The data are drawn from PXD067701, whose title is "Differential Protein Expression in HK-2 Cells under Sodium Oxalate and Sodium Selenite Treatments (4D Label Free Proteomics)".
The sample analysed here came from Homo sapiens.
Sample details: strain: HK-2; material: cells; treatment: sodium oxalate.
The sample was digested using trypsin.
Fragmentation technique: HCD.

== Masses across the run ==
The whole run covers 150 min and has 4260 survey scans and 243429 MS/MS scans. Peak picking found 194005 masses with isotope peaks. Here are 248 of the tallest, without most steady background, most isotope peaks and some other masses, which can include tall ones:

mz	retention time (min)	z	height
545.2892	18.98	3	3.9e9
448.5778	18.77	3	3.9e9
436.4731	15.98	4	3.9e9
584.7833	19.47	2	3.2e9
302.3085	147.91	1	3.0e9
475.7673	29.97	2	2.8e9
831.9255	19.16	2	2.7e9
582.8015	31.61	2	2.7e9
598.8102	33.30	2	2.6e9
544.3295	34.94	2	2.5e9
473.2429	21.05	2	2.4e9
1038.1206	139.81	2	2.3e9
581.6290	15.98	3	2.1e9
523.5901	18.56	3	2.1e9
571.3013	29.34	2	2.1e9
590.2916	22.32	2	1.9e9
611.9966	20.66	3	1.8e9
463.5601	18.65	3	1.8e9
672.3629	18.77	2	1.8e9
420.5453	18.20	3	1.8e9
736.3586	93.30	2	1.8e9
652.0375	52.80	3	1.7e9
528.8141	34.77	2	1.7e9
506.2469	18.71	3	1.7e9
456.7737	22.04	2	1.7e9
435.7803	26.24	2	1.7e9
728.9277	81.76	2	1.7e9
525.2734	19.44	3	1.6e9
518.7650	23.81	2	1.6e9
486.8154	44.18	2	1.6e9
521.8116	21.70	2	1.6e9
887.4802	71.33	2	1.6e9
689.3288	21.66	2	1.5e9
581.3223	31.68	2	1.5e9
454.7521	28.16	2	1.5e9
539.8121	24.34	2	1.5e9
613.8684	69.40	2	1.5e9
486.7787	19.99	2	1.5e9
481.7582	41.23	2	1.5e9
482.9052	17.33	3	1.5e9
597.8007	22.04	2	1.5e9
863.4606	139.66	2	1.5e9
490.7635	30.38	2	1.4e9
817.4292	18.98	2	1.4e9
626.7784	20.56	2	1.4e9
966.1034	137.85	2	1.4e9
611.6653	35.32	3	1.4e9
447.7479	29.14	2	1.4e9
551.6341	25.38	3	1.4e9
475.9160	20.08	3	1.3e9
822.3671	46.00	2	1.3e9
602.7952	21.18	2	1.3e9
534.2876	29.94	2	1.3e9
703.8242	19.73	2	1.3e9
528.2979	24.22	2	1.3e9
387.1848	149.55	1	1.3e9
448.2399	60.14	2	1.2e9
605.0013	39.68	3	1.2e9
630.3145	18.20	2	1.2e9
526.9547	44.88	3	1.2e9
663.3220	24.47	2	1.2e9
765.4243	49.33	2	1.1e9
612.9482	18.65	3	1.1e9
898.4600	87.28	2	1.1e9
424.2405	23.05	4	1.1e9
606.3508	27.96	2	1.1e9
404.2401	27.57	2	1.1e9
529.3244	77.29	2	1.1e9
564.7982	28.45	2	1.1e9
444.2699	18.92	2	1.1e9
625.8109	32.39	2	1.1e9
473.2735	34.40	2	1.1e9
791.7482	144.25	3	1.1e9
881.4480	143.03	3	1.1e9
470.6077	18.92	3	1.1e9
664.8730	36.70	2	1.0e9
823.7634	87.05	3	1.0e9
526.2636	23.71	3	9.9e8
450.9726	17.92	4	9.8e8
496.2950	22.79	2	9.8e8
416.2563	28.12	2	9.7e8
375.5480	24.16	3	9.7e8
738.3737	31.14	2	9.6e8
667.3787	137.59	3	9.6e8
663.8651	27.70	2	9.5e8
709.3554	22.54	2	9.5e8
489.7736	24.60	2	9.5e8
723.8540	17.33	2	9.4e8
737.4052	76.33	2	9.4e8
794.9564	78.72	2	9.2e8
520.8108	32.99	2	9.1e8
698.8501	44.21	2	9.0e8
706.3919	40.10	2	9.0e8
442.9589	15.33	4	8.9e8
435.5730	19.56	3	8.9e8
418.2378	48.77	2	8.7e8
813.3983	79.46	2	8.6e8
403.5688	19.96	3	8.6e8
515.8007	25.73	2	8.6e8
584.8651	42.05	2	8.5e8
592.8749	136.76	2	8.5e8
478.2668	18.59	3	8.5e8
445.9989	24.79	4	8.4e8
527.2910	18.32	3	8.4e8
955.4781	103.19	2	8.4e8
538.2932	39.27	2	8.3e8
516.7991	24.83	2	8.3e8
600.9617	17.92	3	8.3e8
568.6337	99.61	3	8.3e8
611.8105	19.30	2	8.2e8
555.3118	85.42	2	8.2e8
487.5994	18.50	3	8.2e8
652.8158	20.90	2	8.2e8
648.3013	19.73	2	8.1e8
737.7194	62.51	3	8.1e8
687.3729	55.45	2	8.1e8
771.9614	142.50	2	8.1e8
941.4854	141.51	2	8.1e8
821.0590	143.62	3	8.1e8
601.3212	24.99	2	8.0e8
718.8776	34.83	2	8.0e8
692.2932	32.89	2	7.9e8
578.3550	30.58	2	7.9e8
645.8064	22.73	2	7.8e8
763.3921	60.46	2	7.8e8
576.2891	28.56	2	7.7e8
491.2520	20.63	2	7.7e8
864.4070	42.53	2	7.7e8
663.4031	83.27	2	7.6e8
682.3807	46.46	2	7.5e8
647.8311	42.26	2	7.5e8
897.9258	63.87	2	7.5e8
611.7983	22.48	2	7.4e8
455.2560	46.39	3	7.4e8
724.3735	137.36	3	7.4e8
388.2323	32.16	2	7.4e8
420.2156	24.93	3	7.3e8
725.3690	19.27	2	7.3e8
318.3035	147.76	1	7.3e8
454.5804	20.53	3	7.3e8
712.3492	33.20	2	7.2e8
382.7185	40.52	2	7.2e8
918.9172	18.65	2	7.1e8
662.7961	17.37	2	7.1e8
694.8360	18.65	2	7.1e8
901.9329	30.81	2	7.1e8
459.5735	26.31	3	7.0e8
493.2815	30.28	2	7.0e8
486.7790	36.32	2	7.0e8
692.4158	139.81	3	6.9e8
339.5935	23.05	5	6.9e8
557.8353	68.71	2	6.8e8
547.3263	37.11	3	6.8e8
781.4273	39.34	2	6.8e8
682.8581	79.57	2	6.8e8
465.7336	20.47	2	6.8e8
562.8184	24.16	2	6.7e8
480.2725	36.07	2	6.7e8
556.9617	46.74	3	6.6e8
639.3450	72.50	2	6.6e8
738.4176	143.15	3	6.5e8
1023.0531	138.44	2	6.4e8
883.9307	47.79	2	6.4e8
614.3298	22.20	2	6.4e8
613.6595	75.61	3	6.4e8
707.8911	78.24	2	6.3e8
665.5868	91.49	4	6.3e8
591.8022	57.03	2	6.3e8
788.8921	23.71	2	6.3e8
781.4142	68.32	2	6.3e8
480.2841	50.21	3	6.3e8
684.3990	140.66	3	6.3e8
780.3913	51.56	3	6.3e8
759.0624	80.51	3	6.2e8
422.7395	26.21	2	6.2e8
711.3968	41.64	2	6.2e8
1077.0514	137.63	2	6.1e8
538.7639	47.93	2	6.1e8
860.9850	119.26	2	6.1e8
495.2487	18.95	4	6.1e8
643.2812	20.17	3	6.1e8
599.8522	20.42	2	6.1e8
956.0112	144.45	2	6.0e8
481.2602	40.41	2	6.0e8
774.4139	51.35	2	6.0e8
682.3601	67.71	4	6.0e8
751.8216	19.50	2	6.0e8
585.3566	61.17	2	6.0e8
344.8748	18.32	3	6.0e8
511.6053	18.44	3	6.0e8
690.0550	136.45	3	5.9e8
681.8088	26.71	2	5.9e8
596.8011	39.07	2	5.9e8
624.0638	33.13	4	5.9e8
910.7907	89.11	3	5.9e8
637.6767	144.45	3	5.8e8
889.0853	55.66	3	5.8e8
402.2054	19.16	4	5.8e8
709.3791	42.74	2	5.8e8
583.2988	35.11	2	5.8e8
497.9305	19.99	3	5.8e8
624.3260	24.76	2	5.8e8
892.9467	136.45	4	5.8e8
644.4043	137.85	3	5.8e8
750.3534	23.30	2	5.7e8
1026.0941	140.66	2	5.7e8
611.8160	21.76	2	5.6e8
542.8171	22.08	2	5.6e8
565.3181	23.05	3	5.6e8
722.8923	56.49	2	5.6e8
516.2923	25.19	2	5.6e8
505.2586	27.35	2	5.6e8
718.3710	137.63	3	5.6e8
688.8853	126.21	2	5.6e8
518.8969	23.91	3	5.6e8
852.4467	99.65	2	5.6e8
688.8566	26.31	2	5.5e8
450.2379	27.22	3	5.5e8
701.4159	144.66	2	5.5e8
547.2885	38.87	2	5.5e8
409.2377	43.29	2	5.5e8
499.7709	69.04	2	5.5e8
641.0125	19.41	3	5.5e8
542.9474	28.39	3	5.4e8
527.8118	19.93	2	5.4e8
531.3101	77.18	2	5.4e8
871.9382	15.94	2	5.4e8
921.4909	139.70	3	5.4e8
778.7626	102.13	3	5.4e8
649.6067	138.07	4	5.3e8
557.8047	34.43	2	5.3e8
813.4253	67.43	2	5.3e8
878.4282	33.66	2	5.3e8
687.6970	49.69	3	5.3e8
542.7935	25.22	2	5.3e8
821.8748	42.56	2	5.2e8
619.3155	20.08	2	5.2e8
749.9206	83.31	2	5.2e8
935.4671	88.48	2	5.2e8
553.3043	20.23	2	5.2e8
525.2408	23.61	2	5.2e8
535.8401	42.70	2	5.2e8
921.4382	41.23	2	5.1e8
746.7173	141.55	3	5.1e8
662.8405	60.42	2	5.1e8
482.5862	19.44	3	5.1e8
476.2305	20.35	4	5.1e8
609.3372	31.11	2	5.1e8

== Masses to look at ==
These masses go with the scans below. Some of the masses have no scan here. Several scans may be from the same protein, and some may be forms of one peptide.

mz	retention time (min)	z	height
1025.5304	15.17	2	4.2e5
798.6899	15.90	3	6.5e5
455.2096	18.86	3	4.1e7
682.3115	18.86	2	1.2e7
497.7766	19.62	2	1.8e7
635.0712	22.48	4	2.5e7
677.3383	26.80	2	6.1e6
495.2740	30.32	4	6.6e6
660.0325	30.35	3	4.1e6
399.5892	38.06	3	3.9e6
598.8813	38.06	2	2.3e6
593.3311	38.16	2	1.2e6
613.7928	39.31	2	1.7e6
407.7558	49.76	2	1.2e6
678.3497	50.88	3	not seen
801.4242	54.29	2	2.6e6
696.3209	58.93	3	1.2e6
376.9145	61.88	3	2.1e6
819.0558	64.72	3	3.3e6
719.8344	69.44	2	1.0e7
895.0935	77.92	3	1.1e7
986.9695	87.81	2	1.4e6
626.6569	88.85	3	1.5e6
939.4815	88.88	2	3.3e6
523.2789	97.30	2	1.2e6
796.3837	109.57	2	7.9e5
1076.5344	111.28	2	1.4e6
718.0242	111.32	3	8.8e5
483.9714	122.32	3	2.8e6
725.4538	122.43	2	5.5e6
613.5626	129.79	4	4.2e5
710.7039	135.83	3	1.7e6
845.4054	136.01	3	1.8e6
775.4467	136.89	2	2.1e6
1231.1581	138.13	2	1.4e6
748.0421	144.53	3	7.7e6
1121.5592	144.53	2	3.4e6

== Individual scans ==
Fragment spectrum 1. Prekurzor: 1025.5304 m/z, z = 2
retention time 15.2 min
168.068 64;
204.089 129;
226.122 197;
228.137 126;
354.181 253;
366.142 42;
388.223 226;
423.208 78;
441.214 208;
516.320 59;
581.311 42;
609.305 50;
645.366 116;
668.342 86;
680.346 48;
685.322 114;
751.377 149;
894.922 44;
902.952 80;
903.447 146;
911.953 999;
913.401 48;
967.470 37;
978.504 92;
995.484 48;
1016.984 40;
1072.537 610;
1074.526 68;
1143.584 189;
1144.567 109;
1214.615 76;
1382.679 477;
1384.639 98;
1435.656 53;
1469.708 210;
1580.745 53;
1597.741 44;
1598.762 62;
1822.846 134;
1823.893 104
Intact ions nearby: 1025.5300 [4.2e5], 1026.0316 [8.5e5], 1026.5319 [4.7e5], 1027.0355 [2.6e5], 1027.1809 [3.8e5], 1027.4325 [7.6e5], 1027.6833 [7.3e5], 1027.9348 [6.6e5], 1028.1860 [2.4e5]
Rank 1: VQPQQSPAAAPGGTDEKPSGK
Match confidence: 0.90
Protein: 26S proteasome non-ATPase regulatory subunit 2 (PSMD2, Q13200)
Ion assignments: 226.122 (internal QP) | 228.137 (b2) | 354.181 (internal QPQ) | 388.223 (y4) | 441.214 (internal PQQS) | 516.320 (y5) | 581.311 (b5) | 609.305 (internal PQQSPA) | 645.366 (y6) | 668.342 (b6) | 902.952 (y19-H2O^2) | 903.447 (y19-NH3^2) | 911.953 (y19^2) | 967.470 (y20-NH3^2) | 978.504 (b10) | 1072.537 (y11) | 1143.584 (y12) | 1214.615 (y13)

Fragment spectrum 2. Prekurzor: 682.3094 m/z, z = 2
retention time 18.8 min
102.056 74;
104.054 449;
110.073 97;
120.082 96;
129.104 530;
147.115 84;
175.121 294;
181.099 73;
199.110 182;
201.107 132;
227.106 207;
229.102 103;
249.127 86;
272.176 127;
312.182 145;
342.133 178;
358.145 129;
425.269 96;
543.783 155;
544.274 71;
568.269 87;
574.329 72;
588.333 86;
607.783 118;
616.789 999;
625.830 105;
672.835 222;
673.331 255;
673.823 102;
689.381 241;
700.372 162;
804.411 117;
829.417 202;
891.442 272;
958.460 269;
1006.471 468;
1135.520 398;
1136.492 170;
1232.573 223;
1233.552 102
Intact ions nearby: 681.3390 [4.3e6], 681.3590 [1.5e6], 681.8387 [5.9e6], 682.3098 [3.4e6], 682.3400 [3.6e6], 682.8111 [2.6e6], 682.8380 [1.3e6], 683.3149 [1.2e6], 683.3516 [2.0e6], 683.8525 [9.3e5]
Rank 1: MPEDSDTYLHR
Match confidence: 0.99
Protein: Spliceosome RNA helicase DDX39B (DDX39B, Q13838) (or a close relative)
Ion assignments: 102.056 (imm E) | 104.054 (imm M) | 110.073 (imm H) | 175.121 (y1) | 199.110 (internal PE-CO) | 201.107 (a2) | 227.106 (internal PE) | 229.102 (b2) | 312.182 (y2) | 342.133 (internal PED) | 358.145 (b3) | 425.269 (y3) | 588.333 (y4) | 607.783 (y10-H2O^2) | 616.789 (y10^2) | 689.381 (y5) | 804.411 (y6) | 891.442 (y7) | 1006.471 (y8) | 1135.520 (y9) | 1232.573 (y10)

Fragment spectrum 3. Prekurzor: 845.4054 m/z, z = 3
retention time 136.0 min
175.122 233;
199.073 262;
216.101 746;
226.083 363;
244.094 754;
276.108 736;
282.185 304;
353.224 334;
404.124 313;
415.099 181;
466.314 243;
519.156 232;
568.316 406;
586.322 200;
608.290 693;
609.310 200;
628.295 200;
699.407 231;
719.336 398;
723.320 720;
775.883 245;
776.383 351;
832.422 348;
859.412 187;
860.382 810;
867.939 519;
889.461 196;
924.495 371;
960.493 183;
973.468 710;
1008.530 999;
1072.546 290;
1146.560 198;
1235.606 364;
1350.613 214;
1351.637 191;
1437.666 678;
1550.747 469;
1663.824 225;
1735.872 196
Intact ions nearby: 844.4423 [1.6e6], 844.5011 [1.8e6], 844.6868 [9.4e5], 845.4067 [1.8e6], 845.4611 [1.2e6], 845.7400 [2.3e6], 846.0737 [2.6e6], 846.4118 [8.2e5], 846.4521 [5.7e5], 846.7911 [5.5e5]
Rank 1: NEC[Carbamidomethyl]DPALALLSDYVLHN[Deamidated]SNTMR
Match confidence: 0.95
Protein: 26S proteasome non-ATPase regulatory subunit 2 (PSMD2, Q13200)
Ion assignments: 175.122 (y1) | 216.101 (a2) | 226.083 (b2-H2O) | 244.094 (b2) | 282.185 (internal PAL) | 353.224 (internal PALA) | 404.124 (b3) | 519.156 (b4) | 608.290 (y5) | 719.336 (y12^2) | 723.320 (y6) | 775.883 (y13^2) | 776.383 (y13^2 13C) | 832.422 (y14^2) | 860.382 (y7) | 867.939 (y15^2) | 924.495 (y16^2) | 973.468 (y8) | 1008.530 (y18^2) | 1072.546 (y9) | 1235.606 (y10) | 1350.613 (y11) | 1437.666 (y12) | 1550.747 (y13) | 1663.824 (y14)

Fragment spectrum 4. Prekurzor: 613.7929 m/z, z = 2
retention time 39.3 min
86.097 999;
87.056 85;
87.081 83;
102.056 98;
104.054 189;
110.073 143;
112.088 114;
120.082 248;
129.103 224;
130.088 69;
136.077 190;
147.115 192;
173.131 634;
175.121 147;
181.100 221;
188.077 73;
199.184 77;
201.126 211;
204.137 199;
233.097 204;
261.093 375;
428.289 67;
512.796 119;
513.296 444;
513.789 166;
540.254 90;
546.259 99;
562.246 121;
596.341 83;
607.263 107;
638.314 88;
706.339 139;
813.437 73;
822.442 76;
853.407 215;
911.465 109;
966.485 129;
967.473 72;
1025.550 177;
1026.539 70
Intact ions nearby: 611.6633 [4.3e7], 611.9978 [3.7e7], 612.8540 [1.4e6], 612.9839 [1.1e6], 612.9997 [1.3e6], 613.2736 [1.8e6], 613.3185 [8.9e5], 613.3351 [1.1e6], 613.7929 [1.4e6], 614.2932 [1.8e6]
Rank 1: MEIFVDDETK
Match confidence: 0.99
Protein: Spliceosome RNA helicase DDX39B (DDX39B, Q13838)
Ion assignments: 86.097 (imm L/I) | 102.056 (imm E) | 104.054 (imm M) | 120.082 (imm F) | 129.103 (y1-H2O) | 130.088 (y1-NH3) | 147.115 (y1) | 233.097 (a2) | 261.093 (b2) | 607.263 (y5) | 706.339 (y6) | 853.407 (y7) | 966.485 (y8)

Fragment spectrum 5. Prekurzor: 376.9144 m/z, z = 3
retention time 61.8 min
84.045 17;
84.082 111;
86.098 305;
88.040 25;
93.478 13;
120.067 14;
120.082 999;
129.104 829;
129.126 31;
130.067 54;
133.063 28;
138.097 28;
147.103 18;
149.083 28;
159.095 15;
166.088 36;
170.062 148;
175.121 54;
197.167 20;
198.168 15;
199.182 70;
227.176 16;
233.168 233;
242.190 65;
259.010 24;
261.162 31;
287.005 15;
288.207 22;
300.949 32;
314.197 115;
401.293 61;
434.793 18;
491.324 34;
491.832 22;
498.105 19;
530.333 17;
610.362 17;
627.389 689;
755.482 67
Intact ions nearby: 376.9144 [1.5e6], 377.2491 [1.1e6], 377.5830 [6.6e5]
Rank 1: FLLKPELLR
Match confidence: 0.99
Protein: Spliceosome RNA helicase DDX39B (DDX39B, Q13838) (or a close relative)
Ion assignments: 84.045 (imm E-H2O) | 84.082 (imm K-NH3) | 86.098 (imm L/I) | 120.082 (imm F) | 175.121 (y1) | 199.182 (internal LL-CO) | 227.176 (internal LL) | 233.168 (a2) | 242.190 (internal LK) | 261.162 (b2) | 288.207 (y2) | 314.197 (y5^2) | 401.293 (y3) | 434.793 (y7^2) | 491.324 (y8^2) | 530.333 (y4) | 610.362 (y5-NH3) | 627.389 (y5) | 755.482 (y6)

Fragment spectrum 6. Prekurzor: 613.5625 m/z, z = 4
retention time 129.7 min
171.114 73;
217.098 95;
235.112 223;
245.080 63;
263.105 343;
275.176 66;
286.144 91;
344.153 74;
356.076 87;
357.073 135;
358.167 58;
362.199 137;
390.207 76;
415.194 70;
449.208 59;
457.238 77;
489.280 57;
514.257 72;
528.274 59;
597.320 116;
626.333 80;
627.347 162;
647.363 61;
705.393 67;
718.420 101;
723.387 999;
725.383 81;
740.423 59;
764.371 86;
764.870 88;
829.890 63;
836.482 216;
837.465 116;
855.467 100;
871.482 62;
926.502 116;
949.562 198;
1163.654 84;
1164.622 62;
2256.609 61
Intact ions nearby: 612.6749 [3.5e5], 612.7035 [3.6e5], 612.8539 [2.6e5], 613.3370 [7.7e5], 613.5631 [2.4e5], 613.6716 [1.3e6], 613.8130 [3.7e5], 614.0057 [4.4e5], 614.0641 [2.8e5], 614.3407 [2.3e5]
Rank 1: QFHLAPVMDEEEVAHWFLPR
Match confidence: 0.90
Protein: Glycylpeptide N-tetradecanoyltransferase 2 (NMT2, O60551)
Ion assignments: 597.320 (b5) | 764.371 (y12^2) | 764.870 (y12^2 13C) | 829.890 (y13^2) | 855.467 (y6) | 926.502 (y7)

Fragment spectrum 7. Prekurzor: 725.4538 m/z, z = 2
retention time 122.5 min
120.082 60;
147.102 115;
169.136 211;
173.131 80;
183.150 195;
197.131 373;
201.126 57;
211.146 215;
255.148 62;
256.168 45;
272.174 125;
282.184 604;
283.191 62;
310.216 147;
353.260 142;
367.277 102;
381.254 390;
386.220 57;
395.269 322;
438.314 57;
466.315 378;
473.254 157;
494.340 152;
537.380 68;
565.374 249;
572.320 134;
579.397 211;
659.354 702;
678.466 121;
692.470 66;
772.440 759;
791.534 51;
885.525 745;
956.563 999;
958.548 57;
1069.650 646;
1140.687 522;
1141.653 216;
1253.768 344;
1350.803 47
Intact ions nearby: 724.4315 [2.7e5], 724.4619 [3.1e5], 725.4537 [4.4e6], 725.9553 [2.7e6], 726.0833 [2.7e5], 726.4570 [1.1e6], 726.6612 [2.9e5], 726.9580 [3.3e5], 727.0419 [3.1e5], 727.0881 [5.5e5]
Rank 1: VPLALALISVSNPR
Match confidence: 0.99
Protein: 26S proteasome non-ATPase regulatory subunit 2 (PSMD2, Q13200)
Ion assignments: 169.136 (a2) | 173.131 (internal IS-CO) | 183.150 (internal PL-CO) | 197.131 (b2) | 201.126 (internal IS) | 211.146 (internal PL) | 255.148 (y2-NH3) | 256.168 (internal ALA) | 272.174 (y2) | 282.184 (internal PLA) | 310.216 (b3) | 353.260 (a4) | 381.254 (b4) | 386.220 (y3) | 395.269 (internal PLAL) | 473.254 (y4) | 494.340 (b5) | 537.380 (a6) | 565.374 (b6) | 572.320 (y5) | 579.397 (internal PLALAL) | 659.354 (y6) | 678.466 (b7) | 772.440 (y7) | 885.525 (y8) | 956.563 (y9) | 1069.650 (y10) | 1140.687 (y11) | 1253.768 (y12)

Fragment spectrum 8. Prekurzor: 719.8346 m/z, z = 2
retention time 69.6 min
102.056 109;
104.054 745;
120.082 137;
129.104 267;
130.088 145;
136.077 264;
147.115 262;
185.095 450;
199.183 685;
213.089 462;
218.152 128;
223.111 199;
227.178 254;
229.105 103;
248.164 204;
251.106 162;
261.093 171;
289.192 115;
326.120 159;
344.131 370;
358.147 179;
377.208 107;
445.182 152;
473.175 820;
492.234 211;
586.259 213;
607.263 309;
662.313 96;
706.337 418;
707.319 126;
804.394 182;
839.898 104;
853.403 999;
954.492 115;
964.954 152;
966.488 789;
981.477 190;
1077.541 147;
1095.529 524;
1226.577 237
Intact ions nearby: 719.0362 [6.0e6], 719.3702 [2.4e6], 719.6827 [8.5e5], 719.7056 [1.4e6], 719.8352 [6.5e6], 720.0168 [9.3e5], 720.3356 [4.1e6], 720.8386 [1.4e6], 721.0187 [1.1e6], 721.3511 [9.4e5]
Compared with scan 4, this peptide measures about 212.08 Da heavier. Recurring here: that scan's y1, y5, y6, y7 and y8. Moved by the same mass: scan 4's b2 to 473.175 (b4 here).
Rank 1: DPMEIFVDDETK
Match confidence: 0.99
Protein: Spliceosome RNA helicase DDX39B (DDX39B, Q13838)
Ion assignments: 102.056 (imm E) | 104.054 (imm M) | 120.082 (imm F) | 129.104 (y1-H2O) | 130.088 (y1-NH3) | 147.115 (y1) | 185.095 (a2) | 213.089 (b2) | 248.164 (y2) | 261.093 (internal ME) | 326.120 (b3-H2O) | 344.131 (b3) | 358.147 (internal PME) | 377.208 (y3) | 445.182 (a4) | 473.175 (b4) | 492.234 (y4) | 586.259 (b5) | 607.263 (y5) | 662.313 (y11^2) | 706.337 (y6) | 853.403 (y7) | 966.488 (y8) | 1095.529 (y9) | 1226.577 (y10)

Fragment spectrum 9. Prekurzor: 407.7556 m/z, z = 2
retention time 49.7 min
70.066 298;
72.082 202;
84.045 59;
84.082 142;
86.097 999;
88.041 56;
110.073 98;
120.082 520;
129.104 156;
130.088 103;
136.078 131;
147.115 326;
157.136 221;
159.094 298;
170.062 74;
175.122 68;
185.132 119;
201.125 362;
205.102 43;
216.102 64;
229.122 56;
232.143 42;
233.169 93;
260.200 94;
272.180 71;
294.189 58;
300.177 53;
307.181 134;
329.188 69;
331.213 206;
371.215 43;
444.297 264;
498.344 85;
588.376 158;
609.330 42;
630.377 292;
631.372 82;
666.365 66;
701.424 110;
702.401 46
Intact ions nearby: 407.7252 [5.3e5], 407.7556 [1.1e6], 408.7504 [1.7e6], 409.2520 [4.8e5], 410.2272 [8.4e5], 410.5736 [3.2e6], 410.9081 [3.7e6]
Rank 1: LAWIVGR
Match confidence: 0.98
Protein: Glutathione S-transferase 3, mitochondrial (MGST3, O14880)
Ion assignments: 72.082 (imm V) | 86.097 (imm L/I) | 157.136 (a2) | 159.094 (imm W) | 175.122 (y1) | 185.132 (b2) | 232.143 (y2) | 272.180 (internal WI-CO) | 300.177 (internal WI) | 307.181 (y5-NH3^2) | 331.213 (y3) | 371.215 (b3) | 444.297 (y4) | 630.377 (y5) | 701.424 (y6)

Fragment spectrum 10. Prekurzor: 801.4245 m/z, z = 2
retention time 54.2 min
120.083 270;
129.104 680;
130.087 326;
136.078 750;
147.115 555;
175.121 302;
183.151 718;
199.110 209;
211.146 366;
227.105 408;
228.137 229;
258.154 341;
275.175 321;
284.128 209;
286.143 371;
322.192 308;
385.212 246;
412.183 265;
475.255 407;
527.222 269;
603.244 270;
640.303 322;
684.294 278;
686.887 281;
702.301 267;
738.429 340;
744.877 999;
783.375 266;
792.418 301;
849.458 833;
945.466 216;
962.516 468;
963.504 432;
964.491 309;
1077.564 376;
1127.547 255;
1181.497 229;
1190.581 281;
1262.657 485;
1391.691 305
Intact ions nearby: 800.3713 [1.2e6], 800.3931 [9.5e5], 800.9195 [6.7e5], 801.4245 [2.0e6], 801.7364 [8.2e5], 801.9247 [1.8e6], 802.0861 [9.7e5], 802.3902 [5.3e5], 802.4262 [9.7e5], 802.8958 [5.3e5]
Rank 1: LPEGQDIGAFVAEQK
Match confidence: 0.99
Protein: Eukaryotic translation initiation factor 4 gamma 1 (EIF4G1, Q04637)
Ion assignments: 120.083 (imm F) | 129.104 (y1-H2O) | 130.087 (y1-NH3) | 147.115 (y1) | 183.151 (a2) | 199.110 (internal PE-CO) | 211.146 (b2) | 227.105 (internal PE) | 275.175 (y2) | 284.128 (internal PEG) | 286.143 (internal DIG) | 475.255 (y4) | 640.303 (b6) | 744.877 (y14^2) | 792.418 (y7) | 849.458 (y8) | 1077.564 (y10) | 1262.657 (y12) | 1391.691 (y13)

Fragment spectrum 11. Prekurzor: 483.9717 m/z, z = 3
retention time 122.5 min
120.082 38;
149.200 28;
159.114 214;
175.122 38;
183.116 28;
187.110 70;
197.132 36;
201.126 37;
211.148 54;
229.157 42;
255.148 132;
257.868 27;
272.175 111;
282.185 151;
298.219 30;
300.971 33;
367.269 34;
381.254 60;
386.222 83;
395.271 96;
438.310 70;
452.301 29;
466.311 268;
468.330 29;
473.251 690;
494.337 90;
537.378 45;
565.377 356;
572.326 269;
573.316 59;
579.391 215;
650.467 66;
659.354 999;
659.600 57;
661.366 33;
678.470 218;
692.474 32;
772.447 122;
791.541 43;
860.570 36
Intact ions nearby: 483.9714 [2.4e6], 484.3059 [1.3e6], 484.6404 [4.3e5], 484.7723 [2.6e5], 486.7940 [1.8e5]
Same neutral mass as scan 7, in a different charge state and at about the same time. The peaks in common include scan 7's b6, b7, y2, y3, y4, y5, y6 and y7.
Rank 1: VPLALALISVSNPR
Match confidence: 0.99
Protein: 26S proteasome non-ATPase regulatory subunit 2 (PSMD2, Q13200)
Ion assignments: 159.114 (internal SV-CO) | 175.122 (y1) | 183.116 (internal IS-H2O) | 187.110 (internal SV) | 197.132 (b2) | 201.126 (internal IS) | 211.148 (internal PL) | 255.148 (y2-NH3) | 272.175 (y2) | 282.185 (internal PLA) | 381.254 (b4) | 386.222 (y3) | 395.271 (internal PLAL) | 466.311 (internal PLALA) | 473.251 (y4) | 494.337 (b5) | 565.377 (b6) | 572.326 (y5) | 579.391 (internal PLALAL) | 650.467 (a7) | 659.354 (y6) | 678.470 (b7) | 772.447 (y7) | 791.541 (b8) | 860.570 (b9-H2O)

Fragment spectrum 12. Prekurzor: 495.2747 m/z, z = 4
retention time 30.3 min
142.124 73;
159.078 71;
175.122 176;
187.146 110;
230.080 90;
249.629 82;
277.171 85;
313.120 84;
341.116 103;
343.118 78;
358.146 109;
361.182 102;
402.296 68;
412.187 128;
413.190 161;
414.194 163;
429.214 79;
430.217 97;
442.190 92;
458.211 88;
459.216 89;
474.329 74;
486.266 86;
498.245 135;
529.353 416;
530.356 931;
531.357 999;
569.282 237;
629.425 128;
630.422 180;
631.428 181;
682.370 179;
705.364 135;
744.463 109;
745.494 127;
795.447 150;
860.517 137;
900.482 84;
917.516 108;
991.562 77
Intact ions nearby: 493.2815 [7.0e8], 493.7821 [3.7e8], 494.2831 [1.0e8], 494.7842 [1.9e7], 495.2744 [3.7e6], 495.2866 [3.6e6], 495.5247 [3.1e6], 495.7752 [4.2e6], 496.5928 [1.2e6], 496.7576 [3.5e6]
Rank 1: ITGFQTHTTPVLLAHGER
Match confidence: 0.90
Protein: 26S proteasome non-ATPase regulatory subunit 2 (PSMD2, Q13200)
Ion assignments: 175.122 (y1) | 187.146 (a2) | 249.629 (y4^2) | 361.182 (y3) | 498.245 (y4) | 569.282 (y5) | 682.370 (y6) | 795.447 (y7) | 991.562 (y9)

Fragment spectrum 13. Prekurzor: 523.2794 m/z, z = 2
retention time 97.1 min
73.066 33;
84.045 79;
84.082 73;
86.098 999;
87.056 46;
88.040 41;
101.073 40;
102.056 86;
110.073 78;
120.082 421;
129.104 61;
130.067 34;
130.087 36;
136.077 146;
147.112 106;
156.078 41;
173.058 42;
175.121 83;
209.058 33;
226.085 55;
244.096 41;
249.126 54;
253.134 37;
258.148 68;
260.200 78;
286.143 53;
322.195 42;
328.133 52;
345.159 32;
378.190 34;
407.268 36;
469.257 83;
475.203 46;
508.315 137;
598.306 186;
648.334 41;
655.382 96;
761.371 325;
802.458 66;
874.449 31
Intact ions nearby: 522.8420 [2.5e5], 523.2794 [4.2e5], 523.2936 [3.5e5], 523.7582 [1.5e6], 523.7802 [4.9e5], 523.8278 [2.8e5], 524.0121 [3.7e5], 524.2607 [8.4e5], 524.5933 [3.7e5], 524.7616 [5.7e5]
Rank 1: ENFFTFLK
Match confidence: 0.99
Protein: Calcium uptake protein 1, mitochondrial (MICU1, Q9BPX6)
Ion assignments: 84.045 (imm E-H2O) | 84.082 (imm K-NH3) | 86.098 (imm L/I) | 87.056 (imm N) | 102.056 (a1) | 120.082 (imm F) | 129.104 (y1-H2O) | 130.087 (y1-NH3) | 147.112 (y1) | 226.085 (b2-H2O) | 244.096 (b2) | 249.126 (internal FT) | 260.200 (y2) | 407.268 (y3) | 508.315 (y4) | 655.382 (y5) | 802.458 (y6)

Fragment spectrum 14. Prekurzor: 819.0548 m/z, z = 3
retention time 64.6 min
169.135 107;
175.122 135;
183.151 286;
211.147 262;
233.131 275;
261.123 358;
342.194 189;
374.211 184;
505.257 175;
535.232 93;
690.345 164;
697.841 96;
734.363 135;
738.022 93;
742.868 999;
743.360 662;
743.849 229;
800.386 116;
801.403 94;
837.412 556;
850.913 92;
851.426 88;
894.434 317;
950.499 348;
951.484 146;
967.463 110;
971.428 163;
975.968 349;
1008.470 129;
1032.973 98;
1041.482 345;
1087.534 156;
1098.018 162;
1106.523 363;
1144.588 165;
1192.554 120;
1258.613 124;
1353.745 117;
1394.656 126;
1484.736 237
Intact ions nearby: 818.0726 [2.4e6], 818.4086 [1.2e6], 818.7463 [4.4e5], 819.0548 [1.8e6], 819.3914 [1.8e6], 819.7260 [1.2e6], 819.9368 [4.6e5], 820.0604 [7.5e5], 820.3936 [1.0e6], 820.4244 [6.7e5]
Rank 1: YPIMYSTDPENGHIFNC[Carbamidomethyl]IQR
Match confidence: 0.99
Protein: Glutathione S-transferase 3, mitochondrial (MGST3, O14880)
Ion assignments: 175.122 (y1) | 183.151 (internal PI-CO) | 211.147 (internal PI) | 233.131 (a2) | 261.123 (b2) | 374.211 (b3) | 505.257 (b4) | 535.232 (internal PENGH) | 690.345 (y5) | 734.363 (y12-NH3^2) | 742.868 (y12^2) | 800.386 (y13^2) | 837.412 (y6) | 850.913 (y14^2) | 894.434 (y15^2) | 950.499 (y7) | 971.428 (b8) | 975.968 (y16^2) | 1032.973 (y17-NH3^2) | 1041.482 (y17^2) | 1098.018 (y18^2) | 1144.588 (y9) | 1258.613 (y10) | 1484.736 (y12)

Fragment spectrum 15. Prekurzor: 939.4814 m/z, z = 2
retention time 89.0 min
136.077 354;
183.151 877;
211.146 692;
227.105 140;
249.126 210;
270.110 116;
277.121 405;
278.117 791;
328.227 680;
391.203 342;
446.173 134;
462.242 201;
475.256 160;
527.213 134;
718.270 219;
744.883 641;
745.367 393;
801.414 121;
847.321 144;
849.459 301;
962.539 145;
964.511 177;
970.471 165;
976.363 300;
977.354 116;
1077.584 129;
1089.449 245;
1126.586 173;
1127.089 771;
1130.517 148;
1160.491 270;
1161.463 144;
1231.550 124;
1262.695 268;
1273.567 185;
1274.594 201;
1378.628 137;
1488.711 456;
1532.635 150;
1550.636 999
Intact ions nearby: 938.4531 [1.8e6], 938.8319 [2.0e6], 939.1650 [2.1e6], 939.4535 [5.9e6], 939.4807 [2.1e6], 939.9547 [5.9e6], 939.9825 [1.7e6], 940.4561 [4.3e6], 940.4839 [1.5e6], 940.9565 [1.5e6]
Against scan 10, this peptide measures about 276.11 Da heavier. The peaks in common include scan 10's y4, y8, y10 and y14^2.
Rank 1: EFLPEGQDIGAFVAEQK
Match confidence: 0.90
Protein: Eukaryotic translation initiation factor 4 gamma 1 (EIF4G1, Q04637)
Ion assignments: 249.126 (a2) | 277.121 (b2) | 475.256 (y4) | 744.883 (y14^2) | 801.414 (y15^2) | 849.459 (y8) | 962.539 (y9) | 1077.584 (y10) | 1488.711 (y14)
Apparently also in the isolation window: YNLAIEEHC[Carbamidomethyl]TFGDPIV/2 at m/z 939.45, with 278.117 (b2) | 328.227 (y3) | 391.203 (b3) | 462.242 (b4) | 970.471 (b8) | 1231.550 (b10) | 1378.628 (b11)

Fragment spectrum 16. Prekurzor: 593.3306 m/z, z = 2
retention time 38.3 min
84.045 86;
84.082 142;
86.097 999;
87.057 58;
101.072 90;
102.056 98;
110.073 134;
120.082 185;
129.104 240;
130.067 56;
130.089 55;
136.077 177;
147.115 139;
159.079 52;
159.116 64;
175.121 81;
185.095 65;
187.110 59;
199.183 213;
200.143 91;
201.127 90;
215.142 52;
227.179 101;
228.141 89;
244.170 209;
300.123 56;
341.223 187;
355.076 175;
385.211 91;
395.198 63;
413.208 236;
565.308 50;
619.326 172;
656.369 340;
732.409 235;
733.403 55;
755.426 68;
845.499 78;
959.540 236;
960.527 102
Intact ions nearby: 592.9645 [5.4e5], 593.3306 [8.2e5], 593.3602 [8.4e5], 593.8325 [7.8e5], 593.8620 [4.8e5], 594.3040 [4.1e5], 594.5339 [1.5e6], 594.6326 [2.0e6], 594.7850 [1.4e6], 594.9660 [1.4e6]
Rank 1: ETSLVPLSDPK
Match confidence: 0.75
Protein: Galactokinase (GALK1, P51570), if the peptide is right
Ion assignments: 84.045 (imm E-H2O) | 84.082 (imm K-NH3) | 86.097 (imm L/I) | 102.056 (a1) | 129.104 (y1-H2O) | 130.089 (y1-NH3) | 147.115 (y1) | 244.170 (y2) | 300.123 (b3-H2O) | 413.208 (b4-H2O) | 656.369 (y6) | 755.426 (y7)

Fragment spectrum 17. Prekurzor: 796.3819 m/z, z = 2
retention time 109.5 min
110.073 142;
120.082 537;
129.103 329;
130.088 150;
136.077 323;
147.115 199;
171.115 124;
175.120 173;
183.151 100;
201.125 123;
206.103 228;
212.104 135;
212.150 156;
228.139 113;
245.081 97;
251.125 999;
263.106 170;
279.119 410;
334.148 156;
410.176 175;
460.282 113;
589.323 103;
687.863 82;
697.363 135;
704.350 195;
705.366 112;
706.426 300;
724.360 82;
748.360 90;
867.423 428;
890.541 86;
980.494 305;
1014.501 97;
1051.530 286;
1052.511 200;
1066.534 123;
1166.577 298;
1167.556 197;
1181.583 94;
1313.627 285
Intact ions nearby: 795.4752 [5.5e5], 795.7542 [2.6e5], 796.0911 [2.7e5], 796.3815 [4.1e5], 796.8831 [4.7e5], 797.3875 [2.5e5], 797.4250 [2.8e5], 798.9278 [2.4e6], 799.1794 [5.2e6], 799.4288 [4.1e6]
Rank 1: MFFDALYDEDVVK
Match confidence: 0.99
Protein: Eukaryotic translation initiation factor 4 gamma 1 (EIF4G1, Q04637)
Ion assignments: 120.082 (imm F) | 129.103 (y1-H2O) | 130.088 (y1-NH3) | 136.077 (imm Y) | 147.115 (y1) | 245.081 (internal DE) | 251.125 (a2) | 263.106 (internal FD) | 279.119 (b2) | 410.176 (internal FFD) | 460.282 (y4) | 589.323 (y5) | 704.350 (y6) | 867.423 (y7) | 980.494 (y8) | 1051.530 (y9) | 1166.577 (y10) | 1313.627 (y11)

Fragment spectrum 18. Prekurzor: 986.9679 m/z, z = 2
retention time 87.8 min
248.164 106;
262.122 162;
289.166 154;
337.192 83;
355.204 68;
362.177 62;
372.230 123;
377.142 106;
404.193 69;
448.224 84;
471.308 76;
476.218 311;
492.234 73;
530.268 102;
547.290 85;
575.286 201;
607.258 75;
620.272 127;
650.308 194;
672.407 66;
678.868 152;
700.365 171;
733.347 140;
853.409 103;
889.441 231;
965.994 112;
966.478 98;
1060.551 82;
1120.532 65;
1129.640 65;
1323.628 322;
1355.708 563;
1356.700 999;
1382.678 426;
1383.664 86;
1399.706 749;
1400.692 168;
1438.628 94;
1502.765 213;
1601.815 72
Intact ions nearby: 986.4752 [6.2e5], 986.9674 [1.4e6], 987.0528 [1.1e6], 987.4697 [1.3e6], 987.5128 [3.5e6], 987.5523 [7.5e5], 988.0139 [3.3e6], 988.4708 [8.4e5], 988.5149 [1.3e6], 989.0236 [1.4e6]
Relative to scan 8, the neutral mass is about 534.27 Da heavier. Shared peaks include scan 8's y2, y4, y5, y7 and y8. Moved by the same mass: scan 8's b5 to 1120.532 (b9 here).
Rank 1: KFMQDPMEIFVDDETK
Match confidence: 0.90
Protein: Spliceosome RNA helicase DDX39B (DDX39B, Q13838)
Ion assignments: 248.164 (y2) | 492.234 (y4) | 607.258 (y5) | 650.308 (b5) | 853.409 (y7) | 966.478 (y8) | 1120.532 (b9) | 1323.628 (y11) | 1438.628 (y12)

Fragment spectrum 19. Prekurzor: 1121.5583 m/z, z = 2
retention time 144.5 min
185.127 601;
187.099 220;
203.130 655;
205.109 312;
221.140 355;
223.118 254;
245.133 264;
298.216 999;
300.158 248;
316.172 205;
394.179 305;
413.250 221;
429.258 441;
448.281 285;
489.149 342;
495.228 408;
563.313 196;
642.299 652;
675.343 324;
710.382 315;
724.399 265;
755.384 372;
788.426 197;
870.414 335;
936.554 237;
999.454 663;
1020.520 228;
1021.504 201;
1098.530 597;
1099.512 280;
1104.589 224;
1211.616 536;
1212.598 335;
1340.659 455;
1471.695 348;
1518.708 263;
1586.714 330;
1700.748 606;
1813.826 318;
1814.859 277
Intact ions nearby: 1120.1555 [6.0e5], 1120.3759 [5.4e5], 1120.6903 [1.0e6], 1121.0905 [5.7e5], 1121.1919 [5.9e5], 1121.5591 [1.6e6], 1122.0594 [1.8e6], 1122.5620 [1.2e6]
Rank 1: LALMLNDMELVEDIFTSC[Carbamidomethyl]K
Match confidence: 0.99
Protein: 26S proteasome non-ATPase regulatory subunit 2 (PSMD2, Q13200)
Ion assignments: 185.127 (b2) | 245.133 (internal LM) | 298.216 (b3) | 316.172 (internal ALM) | 394.179 (y3) | 429.258 (b4) | 495.228 (y4) | 642.299 (y5) | 755.384 (y6) | 870.414 (y7) | 999.454 (y8) | 1098.530 (y9) | 1211.616 (y10) | 1340.659 (y11) | 1471.695 (y12) | 1586.714 (y13)

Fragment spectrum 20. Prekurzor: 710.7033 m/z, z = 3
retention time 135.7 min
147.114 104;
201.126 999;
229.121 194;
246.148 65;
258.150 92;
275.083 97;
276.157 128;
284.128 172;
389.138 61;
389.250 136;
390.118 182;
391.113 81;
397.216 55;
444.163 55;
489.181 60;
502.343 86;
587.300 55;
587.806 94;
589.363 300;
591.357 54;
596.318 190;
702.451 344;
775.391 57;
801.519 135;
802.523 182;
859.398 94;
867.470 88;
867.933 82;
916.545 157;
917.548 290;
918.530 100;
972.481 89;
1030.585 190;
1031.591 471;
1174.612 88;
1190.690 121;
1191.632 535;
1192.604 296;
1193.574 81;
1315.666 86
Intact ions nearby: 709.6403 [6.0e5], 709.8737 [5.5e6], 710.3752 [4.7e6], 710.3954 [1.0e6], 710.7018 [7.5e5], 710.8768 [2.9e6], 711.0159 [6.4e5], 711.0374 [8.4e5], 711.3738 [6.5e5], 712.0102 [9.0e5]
Rank 1: DPALALLSDYVLHNSNTMR
Match confidence: 0.60
Protein: 26S proteasome non-ATPase regulatory subunit 2 (PSMD2, Q13200), if the peptide is right
Ion assignments: 284.128 (b3) | 397.216 (b4) | 859.398 (y7) | 972.481 (y8)

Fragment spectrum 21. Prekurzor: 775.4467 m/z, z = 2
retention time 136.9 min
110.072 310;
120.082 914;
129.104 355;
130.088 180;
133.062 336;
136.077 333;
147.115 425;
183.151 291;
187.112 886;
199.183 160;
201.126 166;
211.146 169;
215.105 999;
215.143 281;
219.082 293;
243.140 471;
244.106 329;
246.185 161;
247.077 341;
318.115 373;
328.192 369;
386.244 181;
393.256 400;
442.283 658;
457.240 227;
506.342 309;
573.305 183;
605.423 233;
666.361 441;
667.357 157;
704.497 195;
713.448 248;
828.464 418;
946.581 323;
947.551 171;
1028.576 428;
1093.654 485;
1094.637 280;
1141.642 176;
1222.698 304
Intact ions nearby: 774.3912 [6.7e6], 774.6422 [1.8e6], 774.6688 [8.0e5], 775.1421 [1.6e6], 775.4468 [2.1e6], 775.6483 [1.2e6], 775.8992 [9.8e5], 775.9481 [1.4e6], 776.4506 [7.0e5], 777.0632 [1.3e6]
Rank 1: DVLEFNQVVIFVK
Match confidence: 0.99
Protein: Spliceosome RNA helicase DDX39B (DDX39B, Q13838)
Ion assignments: 120.082 (imm F) | 129.104 (y1-H2O) | 130.088 (y1-NH3) | 147.115 (y1) | 187.112 (a2) | 215.105 (b2) | 246.185 (y2) | 328.192 (b3) | 393.256 (y3) | 457.240 (b4) | 506.342 (y4) | 946.581 (y8) | 1093.654 (y9) | 1222.698 (y10)

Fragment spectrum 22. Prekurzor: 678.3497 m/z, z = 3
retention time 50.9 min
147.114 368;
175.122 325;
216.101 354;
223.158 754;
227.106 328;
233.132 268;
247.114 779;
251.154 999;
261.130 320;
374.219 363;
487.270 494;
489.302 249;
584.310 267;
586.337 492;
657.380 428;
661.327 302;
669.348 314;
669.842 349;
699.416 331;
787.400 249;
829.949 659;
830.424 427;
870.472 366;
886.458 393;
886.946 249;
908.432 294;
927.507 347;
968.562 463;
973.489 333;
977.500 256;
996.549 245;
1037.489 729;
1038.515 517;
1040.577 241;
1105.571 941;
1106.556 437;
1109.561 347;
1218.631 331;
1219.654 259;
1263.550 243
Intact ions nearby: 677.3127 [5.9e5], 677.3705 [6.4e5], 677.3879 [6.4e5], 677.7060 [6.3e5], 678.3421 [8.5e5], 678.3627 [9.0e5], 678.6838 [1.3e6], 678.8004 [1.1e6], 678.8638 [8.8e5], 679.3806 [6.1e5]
Rank 1: AFREEFGAEPELAVSAPGR
Match confidence: 0.90
Protein: Galactokinase (GALK1, P51570)
Ion assignments: 175.122 (y1) | 487.270 (y5) | 586.337 (y6) | 657.380 (y7) | 908.432 (b8) | 996.549 (y10) | 1037.489 (b9) | 1263.550 (b11)

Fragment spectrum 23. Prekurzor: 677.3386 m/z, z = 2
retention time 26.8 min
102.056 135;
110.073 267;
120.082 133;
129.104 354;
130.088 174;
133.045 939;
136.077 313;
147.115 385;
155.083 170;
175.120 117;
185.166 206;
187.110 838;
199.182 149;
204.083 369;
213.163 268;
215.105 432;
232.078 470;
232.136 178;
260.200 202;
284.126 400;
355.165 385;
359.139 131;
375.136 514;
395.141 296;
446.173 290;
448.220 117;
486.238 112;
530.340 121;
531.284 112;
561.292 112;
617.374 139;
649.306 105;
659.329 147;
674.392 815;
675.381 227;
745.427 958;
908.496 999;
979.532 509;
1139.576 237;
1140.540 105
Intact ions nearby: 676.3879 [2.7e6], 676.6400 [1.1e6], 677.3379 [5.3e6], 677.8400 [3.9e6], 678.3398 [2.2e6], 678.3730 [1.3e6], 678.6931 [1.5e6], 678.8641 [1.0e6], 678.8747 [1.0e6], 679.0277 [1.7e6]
Rank 1: DVC[Carbamidomethyl]AYAGSGNVLK
Match confidence: 0.99
Protein: 26S proteasome non-ATPase regulatory subunit 2 (PSMD2, Q13200)
Ion assignments: 129.104 (y1-H2O) | 130.088 (y1-NH3) | 133.045 (imm C(cam)) | 136.077 (imm Y) | 147.115 (y1) | 185.166 (internal VL-CO) | 187.110 (a2) | 204.083 (internal C[Carbamidomethyl]A-CO) | 213.163 (internal VL) | 215.105 (b2) | 232.078 (internal C[Carbamidomethyl]A) | 260.200 (y2) | 375.136 (b3) | 395.141 (internal C[Carbamidomethyl]AY) | 446.173 (b4) | 530.340 (y5) | 617.374 (y6) | 674.392 (y7) | 745.427 (y8) | 908.496 (y9) | 979.532 (y10) | 1139.576 (y11)

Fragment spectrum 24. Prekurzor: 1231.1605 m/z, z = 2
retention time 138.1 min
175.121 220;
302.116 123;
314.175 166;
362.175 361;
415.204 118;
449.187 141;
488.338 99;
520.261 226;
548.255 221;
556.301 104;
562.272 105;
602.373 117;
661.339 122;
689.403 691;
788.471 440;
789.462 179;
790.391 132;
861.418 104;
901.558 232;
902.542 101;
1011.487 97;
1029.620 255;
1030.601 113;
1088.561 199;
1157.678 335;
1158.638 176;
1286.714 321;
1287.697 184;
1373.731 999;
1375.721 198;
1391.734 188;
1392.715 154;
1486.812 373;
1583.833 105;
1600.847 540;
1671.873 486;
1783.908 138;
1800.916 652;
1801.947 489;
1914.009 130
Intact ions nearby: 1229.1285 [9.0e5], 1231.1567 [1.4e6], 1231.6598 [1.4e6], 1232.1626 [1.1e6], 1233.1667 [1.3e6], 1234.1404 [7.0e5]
Rank 1: VFDWIEANLSEQQIVSNTLVR
Match confidence: 0.99
Protein: Eukaryotic translation initiation factor 4 gamma 1 (EIF4G1, Q04637)
Ion assignments: 175.121 (y1) | 302.116 (internal DW) | 314.175 (internal IEA) | 362.175 (b3) | 415.204 (internal DWI) | 449.187 (internal FDW) | 520.261 (a4) | 548.255 (b4) | 562.272 (internal FDWI) | 602.373 (y5) | 661.339 (b5) | 689.403 (y6) | 788.471 (y7) | 790.391 (b6) | 861.418 (b7) | 901.558 (y8) | 1029.620 (y9) | 1088.561 (b9) | 1157.678 (y10) | 1286.714 (y11) | 1373.731 (y12) | 1486.812 (y13) | 1583.833 (y14-NH3) | 1600.847 (y14) | 1671.873 (y15) | 1783.908 (y16-NH3) | 1800.916 (y16) | 1914.009 (y17)

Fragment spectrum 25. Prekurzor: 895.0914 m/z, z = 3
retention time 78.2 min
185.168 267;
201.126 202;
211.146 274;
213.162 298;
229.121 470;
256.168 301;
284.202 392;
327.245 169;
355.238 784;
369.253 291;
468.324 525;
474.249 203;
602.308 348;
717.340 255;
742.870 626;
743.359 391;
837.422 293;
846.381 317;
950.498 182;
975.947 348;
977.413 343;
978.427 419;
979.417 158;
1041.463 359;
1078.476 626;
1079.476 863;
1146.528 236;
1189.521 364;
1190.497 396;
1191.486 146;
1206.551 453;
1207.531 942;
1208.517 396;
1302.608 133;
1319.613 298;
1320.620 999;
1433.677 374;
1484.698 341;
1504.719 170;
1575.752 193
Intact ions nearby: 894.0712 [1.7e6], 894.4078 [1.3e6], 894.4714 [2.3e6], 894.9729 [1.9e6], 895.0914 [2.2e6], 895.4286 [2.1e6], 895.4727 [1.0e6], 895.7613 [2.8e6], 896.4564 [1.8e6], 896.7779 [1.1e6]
Compared with scan 14, the neutral mass is about 228.11 Da heavier. The peaks in common include scan 14's y7, y12^2, y16^2 and y17^2. Shifted by that mass: scan 14's b3 to 602.308 (b5 here).
Rank 1: VEYPIMYSTDPENGHIFNC[Carbamidomethyl]IQR
Match confidence: 0.90
Protein: Glutathione S-transferase 3, mitochondrial (MGST3, O14880)
Ion assignments: 201.126 (a2) | 229.121 (b2) | 602.308 (b5) | 742.870 (y12^2) | 950.498 (y7) | 975.947 (y16^2) | 1041.463 (y17^2) | 1146.528 (y19^2) | 1484.698 (y12)

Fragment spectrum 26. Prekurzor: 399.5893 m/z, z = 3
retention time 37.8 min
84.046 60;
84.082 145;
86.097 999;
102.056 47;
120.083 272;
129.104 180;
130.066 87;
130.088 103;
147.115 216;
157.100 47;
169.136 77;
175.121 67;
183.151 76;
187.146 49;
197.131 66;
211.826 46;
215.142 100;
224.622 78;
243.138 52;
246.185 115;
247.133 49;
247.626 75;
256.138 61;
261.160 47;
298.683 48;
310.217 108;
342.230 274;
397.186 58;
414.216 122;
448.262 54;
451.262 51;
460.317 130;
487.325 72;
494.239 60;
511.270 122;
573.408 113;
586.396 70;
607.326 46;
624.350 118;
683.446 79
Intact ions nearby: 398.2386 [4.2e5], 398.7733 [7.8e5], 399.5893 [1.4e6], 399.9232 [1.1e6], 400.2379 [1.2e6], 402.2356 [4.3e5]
Rank 1: QREPLLTLVK
Match confidence: 0.99
Protein: 26S proteasome non-ATPase regulatory subunit 2 (PSMD2, Q13200)
Ion assignments: 84.046 (imm E-H2O) | 84.082 (imm K-NH3) | 86.097 (imm L/I) | 102.056 (imm E) | 129.104 (y1-H2O) | 130.088 (y1-NH3) | 147.115 (y1) | 187.146 (internal LT-CO) | 197.131 (internal LT-H2O) | 215.142 (internal LT) | 246.185 (y2) | 247.133 (b4-H2O^2) | 247.626 (b4-NH3^2) | 256.138 (b4^2) | 397.186 (b3-NH3) | 414.216 (b3) | 460.317 (y4) | 494.239 (b4-NH3) | 511.270 (b4) | 573.408 (y5) | 607.326 (b5-NH3) | 624.350 (b5)

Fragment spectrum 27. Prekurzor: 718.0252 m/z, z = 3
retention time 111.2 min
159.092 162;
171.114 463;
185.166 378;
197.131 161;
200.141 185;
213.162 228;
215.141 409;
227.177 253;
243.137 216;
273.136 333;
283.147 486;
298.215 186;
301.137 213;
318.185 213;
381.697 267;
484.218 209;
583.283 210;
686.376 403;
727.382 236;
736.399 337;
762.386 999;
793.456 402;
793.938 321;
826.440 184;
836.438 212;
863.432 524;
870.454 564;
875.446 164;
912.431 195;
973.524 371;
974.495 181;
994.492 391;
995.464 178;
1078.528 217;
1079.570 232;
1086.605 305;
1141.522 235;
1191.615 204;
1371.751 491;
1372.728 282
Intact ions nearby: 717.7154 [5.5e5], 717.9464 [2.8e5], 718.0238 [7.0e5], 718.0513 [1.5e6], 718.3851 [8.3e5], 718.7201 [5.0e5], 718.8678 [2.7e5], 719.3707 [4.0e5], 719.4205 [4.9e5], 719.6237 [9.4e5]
Rank 1: VISEPGEAEVFMTPEDFVR
Match confidence: 0.90
Protein: Calcium uptake protein 1, mitochondrial (MICU1, Q9BPX6)
Ion assignments: 185.166 (a2) | 213.162 (b2) | 381.697 (y6^2) | 762.386 (y6) | 863.432 (y7) | 912.431 (b9) | 994.492 (y8)

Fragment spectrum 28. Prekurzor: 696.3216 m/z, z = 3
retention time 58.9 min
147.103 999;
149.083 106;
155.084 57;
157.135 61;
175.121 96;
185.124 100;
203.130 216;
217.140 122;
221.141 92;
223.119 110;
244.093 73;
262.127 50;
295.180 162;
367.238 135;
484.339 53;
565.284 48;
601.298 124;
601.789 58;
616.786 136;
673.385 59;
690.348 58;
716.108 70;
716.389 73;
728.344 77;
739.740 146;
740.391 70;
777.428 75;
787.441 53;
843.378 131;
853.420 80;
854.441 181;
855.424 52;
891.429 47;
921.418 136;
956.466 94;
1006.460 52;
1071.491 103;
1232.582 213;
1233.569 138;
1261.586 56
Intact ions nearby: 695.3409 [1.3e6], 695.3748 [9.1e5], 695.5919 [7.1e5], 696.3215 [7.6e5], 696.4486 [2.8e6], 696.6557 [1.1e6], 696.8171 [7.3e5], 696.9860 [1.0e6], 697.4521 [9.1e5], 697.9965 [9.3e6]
Against scan 2, this peptide measures about 723.34 Da heavier. Recurring here: that scan's y1, y7, y8 and y10^2.
Rank 1: IAFNYDMPEDSDTYLHR
Match confidence: 0.85
Protein: Spliceosome RNA helicase DDX39B (DDX39B, Q13838)
Ion assignments: 157.135 (a2) | 175.121 (y1) | 616.786 (y10^2) | 891.429 (y7) | 1006.460 (y8)

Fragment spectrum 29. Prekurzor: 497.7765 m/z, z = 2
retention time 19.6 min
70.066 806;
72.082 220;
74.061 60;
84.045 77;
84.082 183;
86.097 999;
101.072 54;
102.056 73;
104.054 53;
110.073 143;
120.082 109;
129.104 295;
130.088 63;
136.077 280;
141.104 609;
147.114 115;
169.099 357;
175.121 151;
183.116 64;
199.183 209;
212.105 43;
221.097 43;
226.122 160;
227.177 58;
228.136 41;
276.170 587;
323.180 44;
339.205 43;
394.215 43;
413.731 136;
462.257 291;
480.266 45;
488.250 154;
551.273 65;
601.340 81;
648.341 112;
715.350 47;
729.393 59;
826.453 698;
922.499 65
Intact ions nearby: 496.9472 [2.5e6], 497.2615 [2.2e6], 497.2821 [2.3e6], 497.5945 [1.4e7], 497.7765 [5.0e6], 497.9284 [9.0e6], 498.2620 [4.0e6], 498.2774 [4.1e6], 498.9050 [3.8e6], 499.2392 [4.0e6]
Rank 1: APPQIPDTR
Match confidence: 0.99
Protein: Chromatin modification-related protein MEAF6 (MEAF6, Q9HAF1)
Ion assignments: 70.066 (imm P) | 74.061 (imm T) | 84.045 (imm Q-NH3) | 86.097 (imm L/I) | 101.072 (imm Q) | 141.104 (a2) | 169.099 (b2) | 175.121 (y1) | 226.122 (internal PQ) | 276.170 (y2) | 339.205 (internal PQI) | 394.215 (b4) | 413.731 (y7^2) | 462.257 (y8^2) | 488.250 (y4) | 601.340 (y5) | 648.341 (internal PPQIPD) | 729.393 (y6) | 826.453 (y7)

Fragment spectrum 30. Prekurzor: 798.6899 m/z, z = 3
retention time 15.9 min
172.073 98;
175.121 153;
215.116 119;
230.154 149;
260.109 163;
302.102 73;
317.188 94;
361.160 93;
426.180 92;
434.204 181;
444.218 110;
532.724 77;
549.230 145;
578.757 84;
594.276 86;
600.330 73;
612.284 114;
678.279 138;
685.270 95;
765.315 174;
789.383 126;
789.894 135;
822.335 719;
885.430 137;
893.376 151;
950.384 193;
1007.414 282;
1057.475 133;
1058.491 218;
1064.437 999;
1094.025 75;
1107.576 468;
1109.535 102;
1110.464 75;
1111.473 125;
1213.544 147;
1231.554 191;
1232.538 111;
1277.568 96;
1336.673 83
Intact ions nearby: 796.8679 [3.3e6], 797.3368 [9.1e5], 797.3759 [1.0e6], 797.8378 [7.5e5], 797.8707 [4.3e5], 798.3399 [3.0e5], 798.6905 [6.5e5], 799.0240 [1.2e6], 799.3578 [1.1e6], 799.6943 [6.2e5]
Rank 1: GGGAGGSSVGTGGGGTGGVGGGAGSEDSGDR
Match confidence: 0.90
Protein: E3 ubiquitin-protein ligase RING1 (RING1, Q06587)
Ion assignments: 172.073 (b3) | 175.121 (y1) | 426.180 (b7-H2O) | 434.204 (y4) | 532.724 (y12^2) | 549.230 (y5) | 612.284 (b9-H2O) | 678.279 (y6) | 765.315 (y7) | 822.335 (y8) | 893.376 (y9) | 950.384 (y10) | 1007.414 (y11) | 1064.437 (y12) | 1213.544 (b18-H2O) | 1231.554 (b18) | 1277.568 (y15)

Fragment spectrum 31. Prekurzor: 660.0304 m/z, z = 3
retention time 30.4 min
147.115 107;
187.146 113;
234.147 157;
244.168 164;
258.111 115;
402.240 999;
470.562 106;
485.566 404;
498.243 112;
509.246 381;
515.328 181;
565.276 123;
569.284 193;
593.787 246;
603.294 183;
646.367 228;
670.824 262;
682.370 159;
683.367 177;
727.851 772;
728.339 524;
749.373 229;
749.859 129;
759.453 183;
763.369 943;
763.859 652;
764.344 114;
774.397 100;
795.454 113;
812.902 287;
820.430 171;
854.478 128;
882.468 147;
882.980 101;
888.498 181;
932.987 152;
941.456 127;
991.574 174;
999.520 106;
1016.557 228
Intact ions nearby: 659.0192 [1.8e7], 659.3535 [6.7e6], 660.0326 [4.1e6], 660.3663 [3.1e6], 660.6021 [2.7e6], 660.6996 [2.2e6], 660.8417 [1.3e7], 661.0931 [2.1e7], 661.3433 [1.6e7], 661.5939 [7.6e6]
Same neutral mass as scan 12, at another charge and at about the same time. Shared peaks include scan 12's y4, y5, y6, y7 and y9.
Rank 1: ITGFQTHTTPVLLAHGER
Match confidence: 0.90
Protein: 26S proteasome non-ATPase regulatory subunit 2 (PSMD2, Q13200)
Ion assignments: 187.146 (a2) | 244.168 (a3) | 498.243 (y4) | 569.284 (y5) | 682.370 (y6) | 795.454 (y7) | 882.468 (y16^2) | 932.987 (y17^2) | 991.574 (y9)

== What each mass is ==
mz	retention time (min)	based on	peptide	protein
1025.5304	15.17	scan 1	VQPQQSPAAAPGGTDEKPSGK	PSMD2
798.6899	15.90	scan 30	GGGAGGSSVGTGGGGTGGVGGGAGSEDSGDR	RING1
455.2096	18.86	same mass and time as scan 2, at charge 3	MPEDSDTYLHR	DDX39B (or a close relative)
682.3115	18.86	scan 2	MPEDSDTYLHR	DDX39B (or a close relative)
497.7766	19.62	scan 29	APPQIPDTR	MEAF6
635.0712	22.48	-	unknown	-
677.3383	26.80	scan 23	DVC[Carbamidomethyl]AYAGSGNVLK	PSMD2
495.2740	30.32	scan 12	ITGFQTHTTPVLLAHGER	PSMD2
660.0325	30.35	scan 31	ITGFQTHTTPVLLAHGER	PSMD2
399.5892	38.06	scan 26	QREPLLTLVK	PSMD2
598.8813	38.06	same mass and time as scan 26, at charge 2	QREPLLTLVK	PSMD2
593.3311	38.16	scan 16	ETSLVPLSDPK (uncertain)	GALK1, if the peptide is right
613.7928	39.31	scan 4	MEIFVDDETK	DDX39B
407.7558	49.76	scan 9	LAWIVGR	MGST3
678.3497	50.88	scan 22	AFREEFGAEPELAVSAPGR	GALK1
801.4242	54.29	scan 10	LPEGQDIGAFVAEQK	EIF4G1
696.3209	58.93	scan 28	IAFNYDMPEDSDTYLHR	DDX39B
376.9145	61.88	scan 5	FLLKPELLR	DDX39B (or a close relative)
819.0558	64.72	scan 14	YPIMYSTDPENGHIFNC[Carbamidomethyl]IQR	MGST3
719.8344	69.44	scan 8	DPMEIFVDDETK	DDX39B
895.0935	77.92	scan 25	VEYPIMYSTDPENGHIFNC[Carbamidomethyl]IQR	MGST3
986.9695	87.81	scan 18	KFMQDPMEIFVDDETK	DDX39B
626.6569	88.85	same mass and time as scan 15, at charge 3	EFLPEGQDIGAFVAEQK	EIF4G1
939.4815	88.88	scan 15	EFLPEGQDIGAFVAEQK	EIF4G1
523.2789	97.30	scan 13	ENFFTFLK	MICU1
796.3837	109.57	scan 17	MFFDALYDEDVVK	EIF4G1
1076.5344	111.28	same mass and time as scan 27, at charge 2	VISEPGEAEVFMTPEDFVR	MICU1
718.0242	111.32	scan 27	VISEPGEAEVFMTPEDFVR	MICU1
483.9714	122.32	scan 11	VPLALALISVSNPR	PSMD2
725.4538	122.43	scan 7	VPLALALISVSNPR	PSMD2
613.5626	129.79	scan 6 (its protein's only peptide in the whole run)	QFHLAPVMDEEEVAHWFLPR	NMT2 (rests on one peptide)
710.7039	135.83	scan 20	DPALALLSDYVLHNSNTMR (uncertain)	PSMD2, if the peptide is right
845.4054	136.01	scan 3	NEC[Carbamidomethyl]DPALALLSDYVLHN[Deamidated]SNTMR	PSMD2
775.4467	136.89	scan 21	DVLEFNQVVIFVK	DDX39B
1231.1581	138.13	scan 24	VFDWIEANLSEQQIVSNTLVR	EIF4G1
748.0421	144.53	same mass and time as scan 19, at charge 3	LALMLNDMELVEDIFTSC[Carbamidomethyl]K	PSMD2
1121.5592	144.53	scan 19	LALMLNDMELVEDIFTSC[Carbamidomethyl]K	PSMD2

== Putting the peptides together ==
- Scans 1, 3, 7, 11, 12, 19, 23, 26 and 31: 7 peptides of 26S proteasome non-ATPase regulatory subunit 2 (PSMD2, Q13200). These scans cover residues 11-31, 180-189, 268-286, 457-478, 596-608, 690-703 and 862-879 of its 908 residues. Scan 20 may belong here too.
- Scans 2, 4, 5, 8, 18, 21 and 28: 7 peptides of Spliceosome RNA helicase DDX39B (DDX39B, Q13838). These scans cover residues 50-58, 241-256, 283-295 and 358-374 of its 428 residues. 2 of the peptides could also come from a close relative.
- Scans 9, 14 and 25: 3 peptides of Glutathione S-transferase 3, mitochondrial (MGST3, O14880). These scans cover residues 38-59 and 91-97 of its 152 residues.
- Scans 10, 15, 17 and 24: 4 peptides of Eukaryotic translation initiation factor 4 gamma 1 (EIF4G1, Q04637). These scans cover residues 1405-1421, 1460-1480 and 1544-1556 of its 1599 residues.
- Scans 13 and 27: 2 peptides of Calcium uptake protein 1, mitochondrial (MICU1, Q9BPX6). These scans cover residues 136-154 and 365-372 of its 476 residues.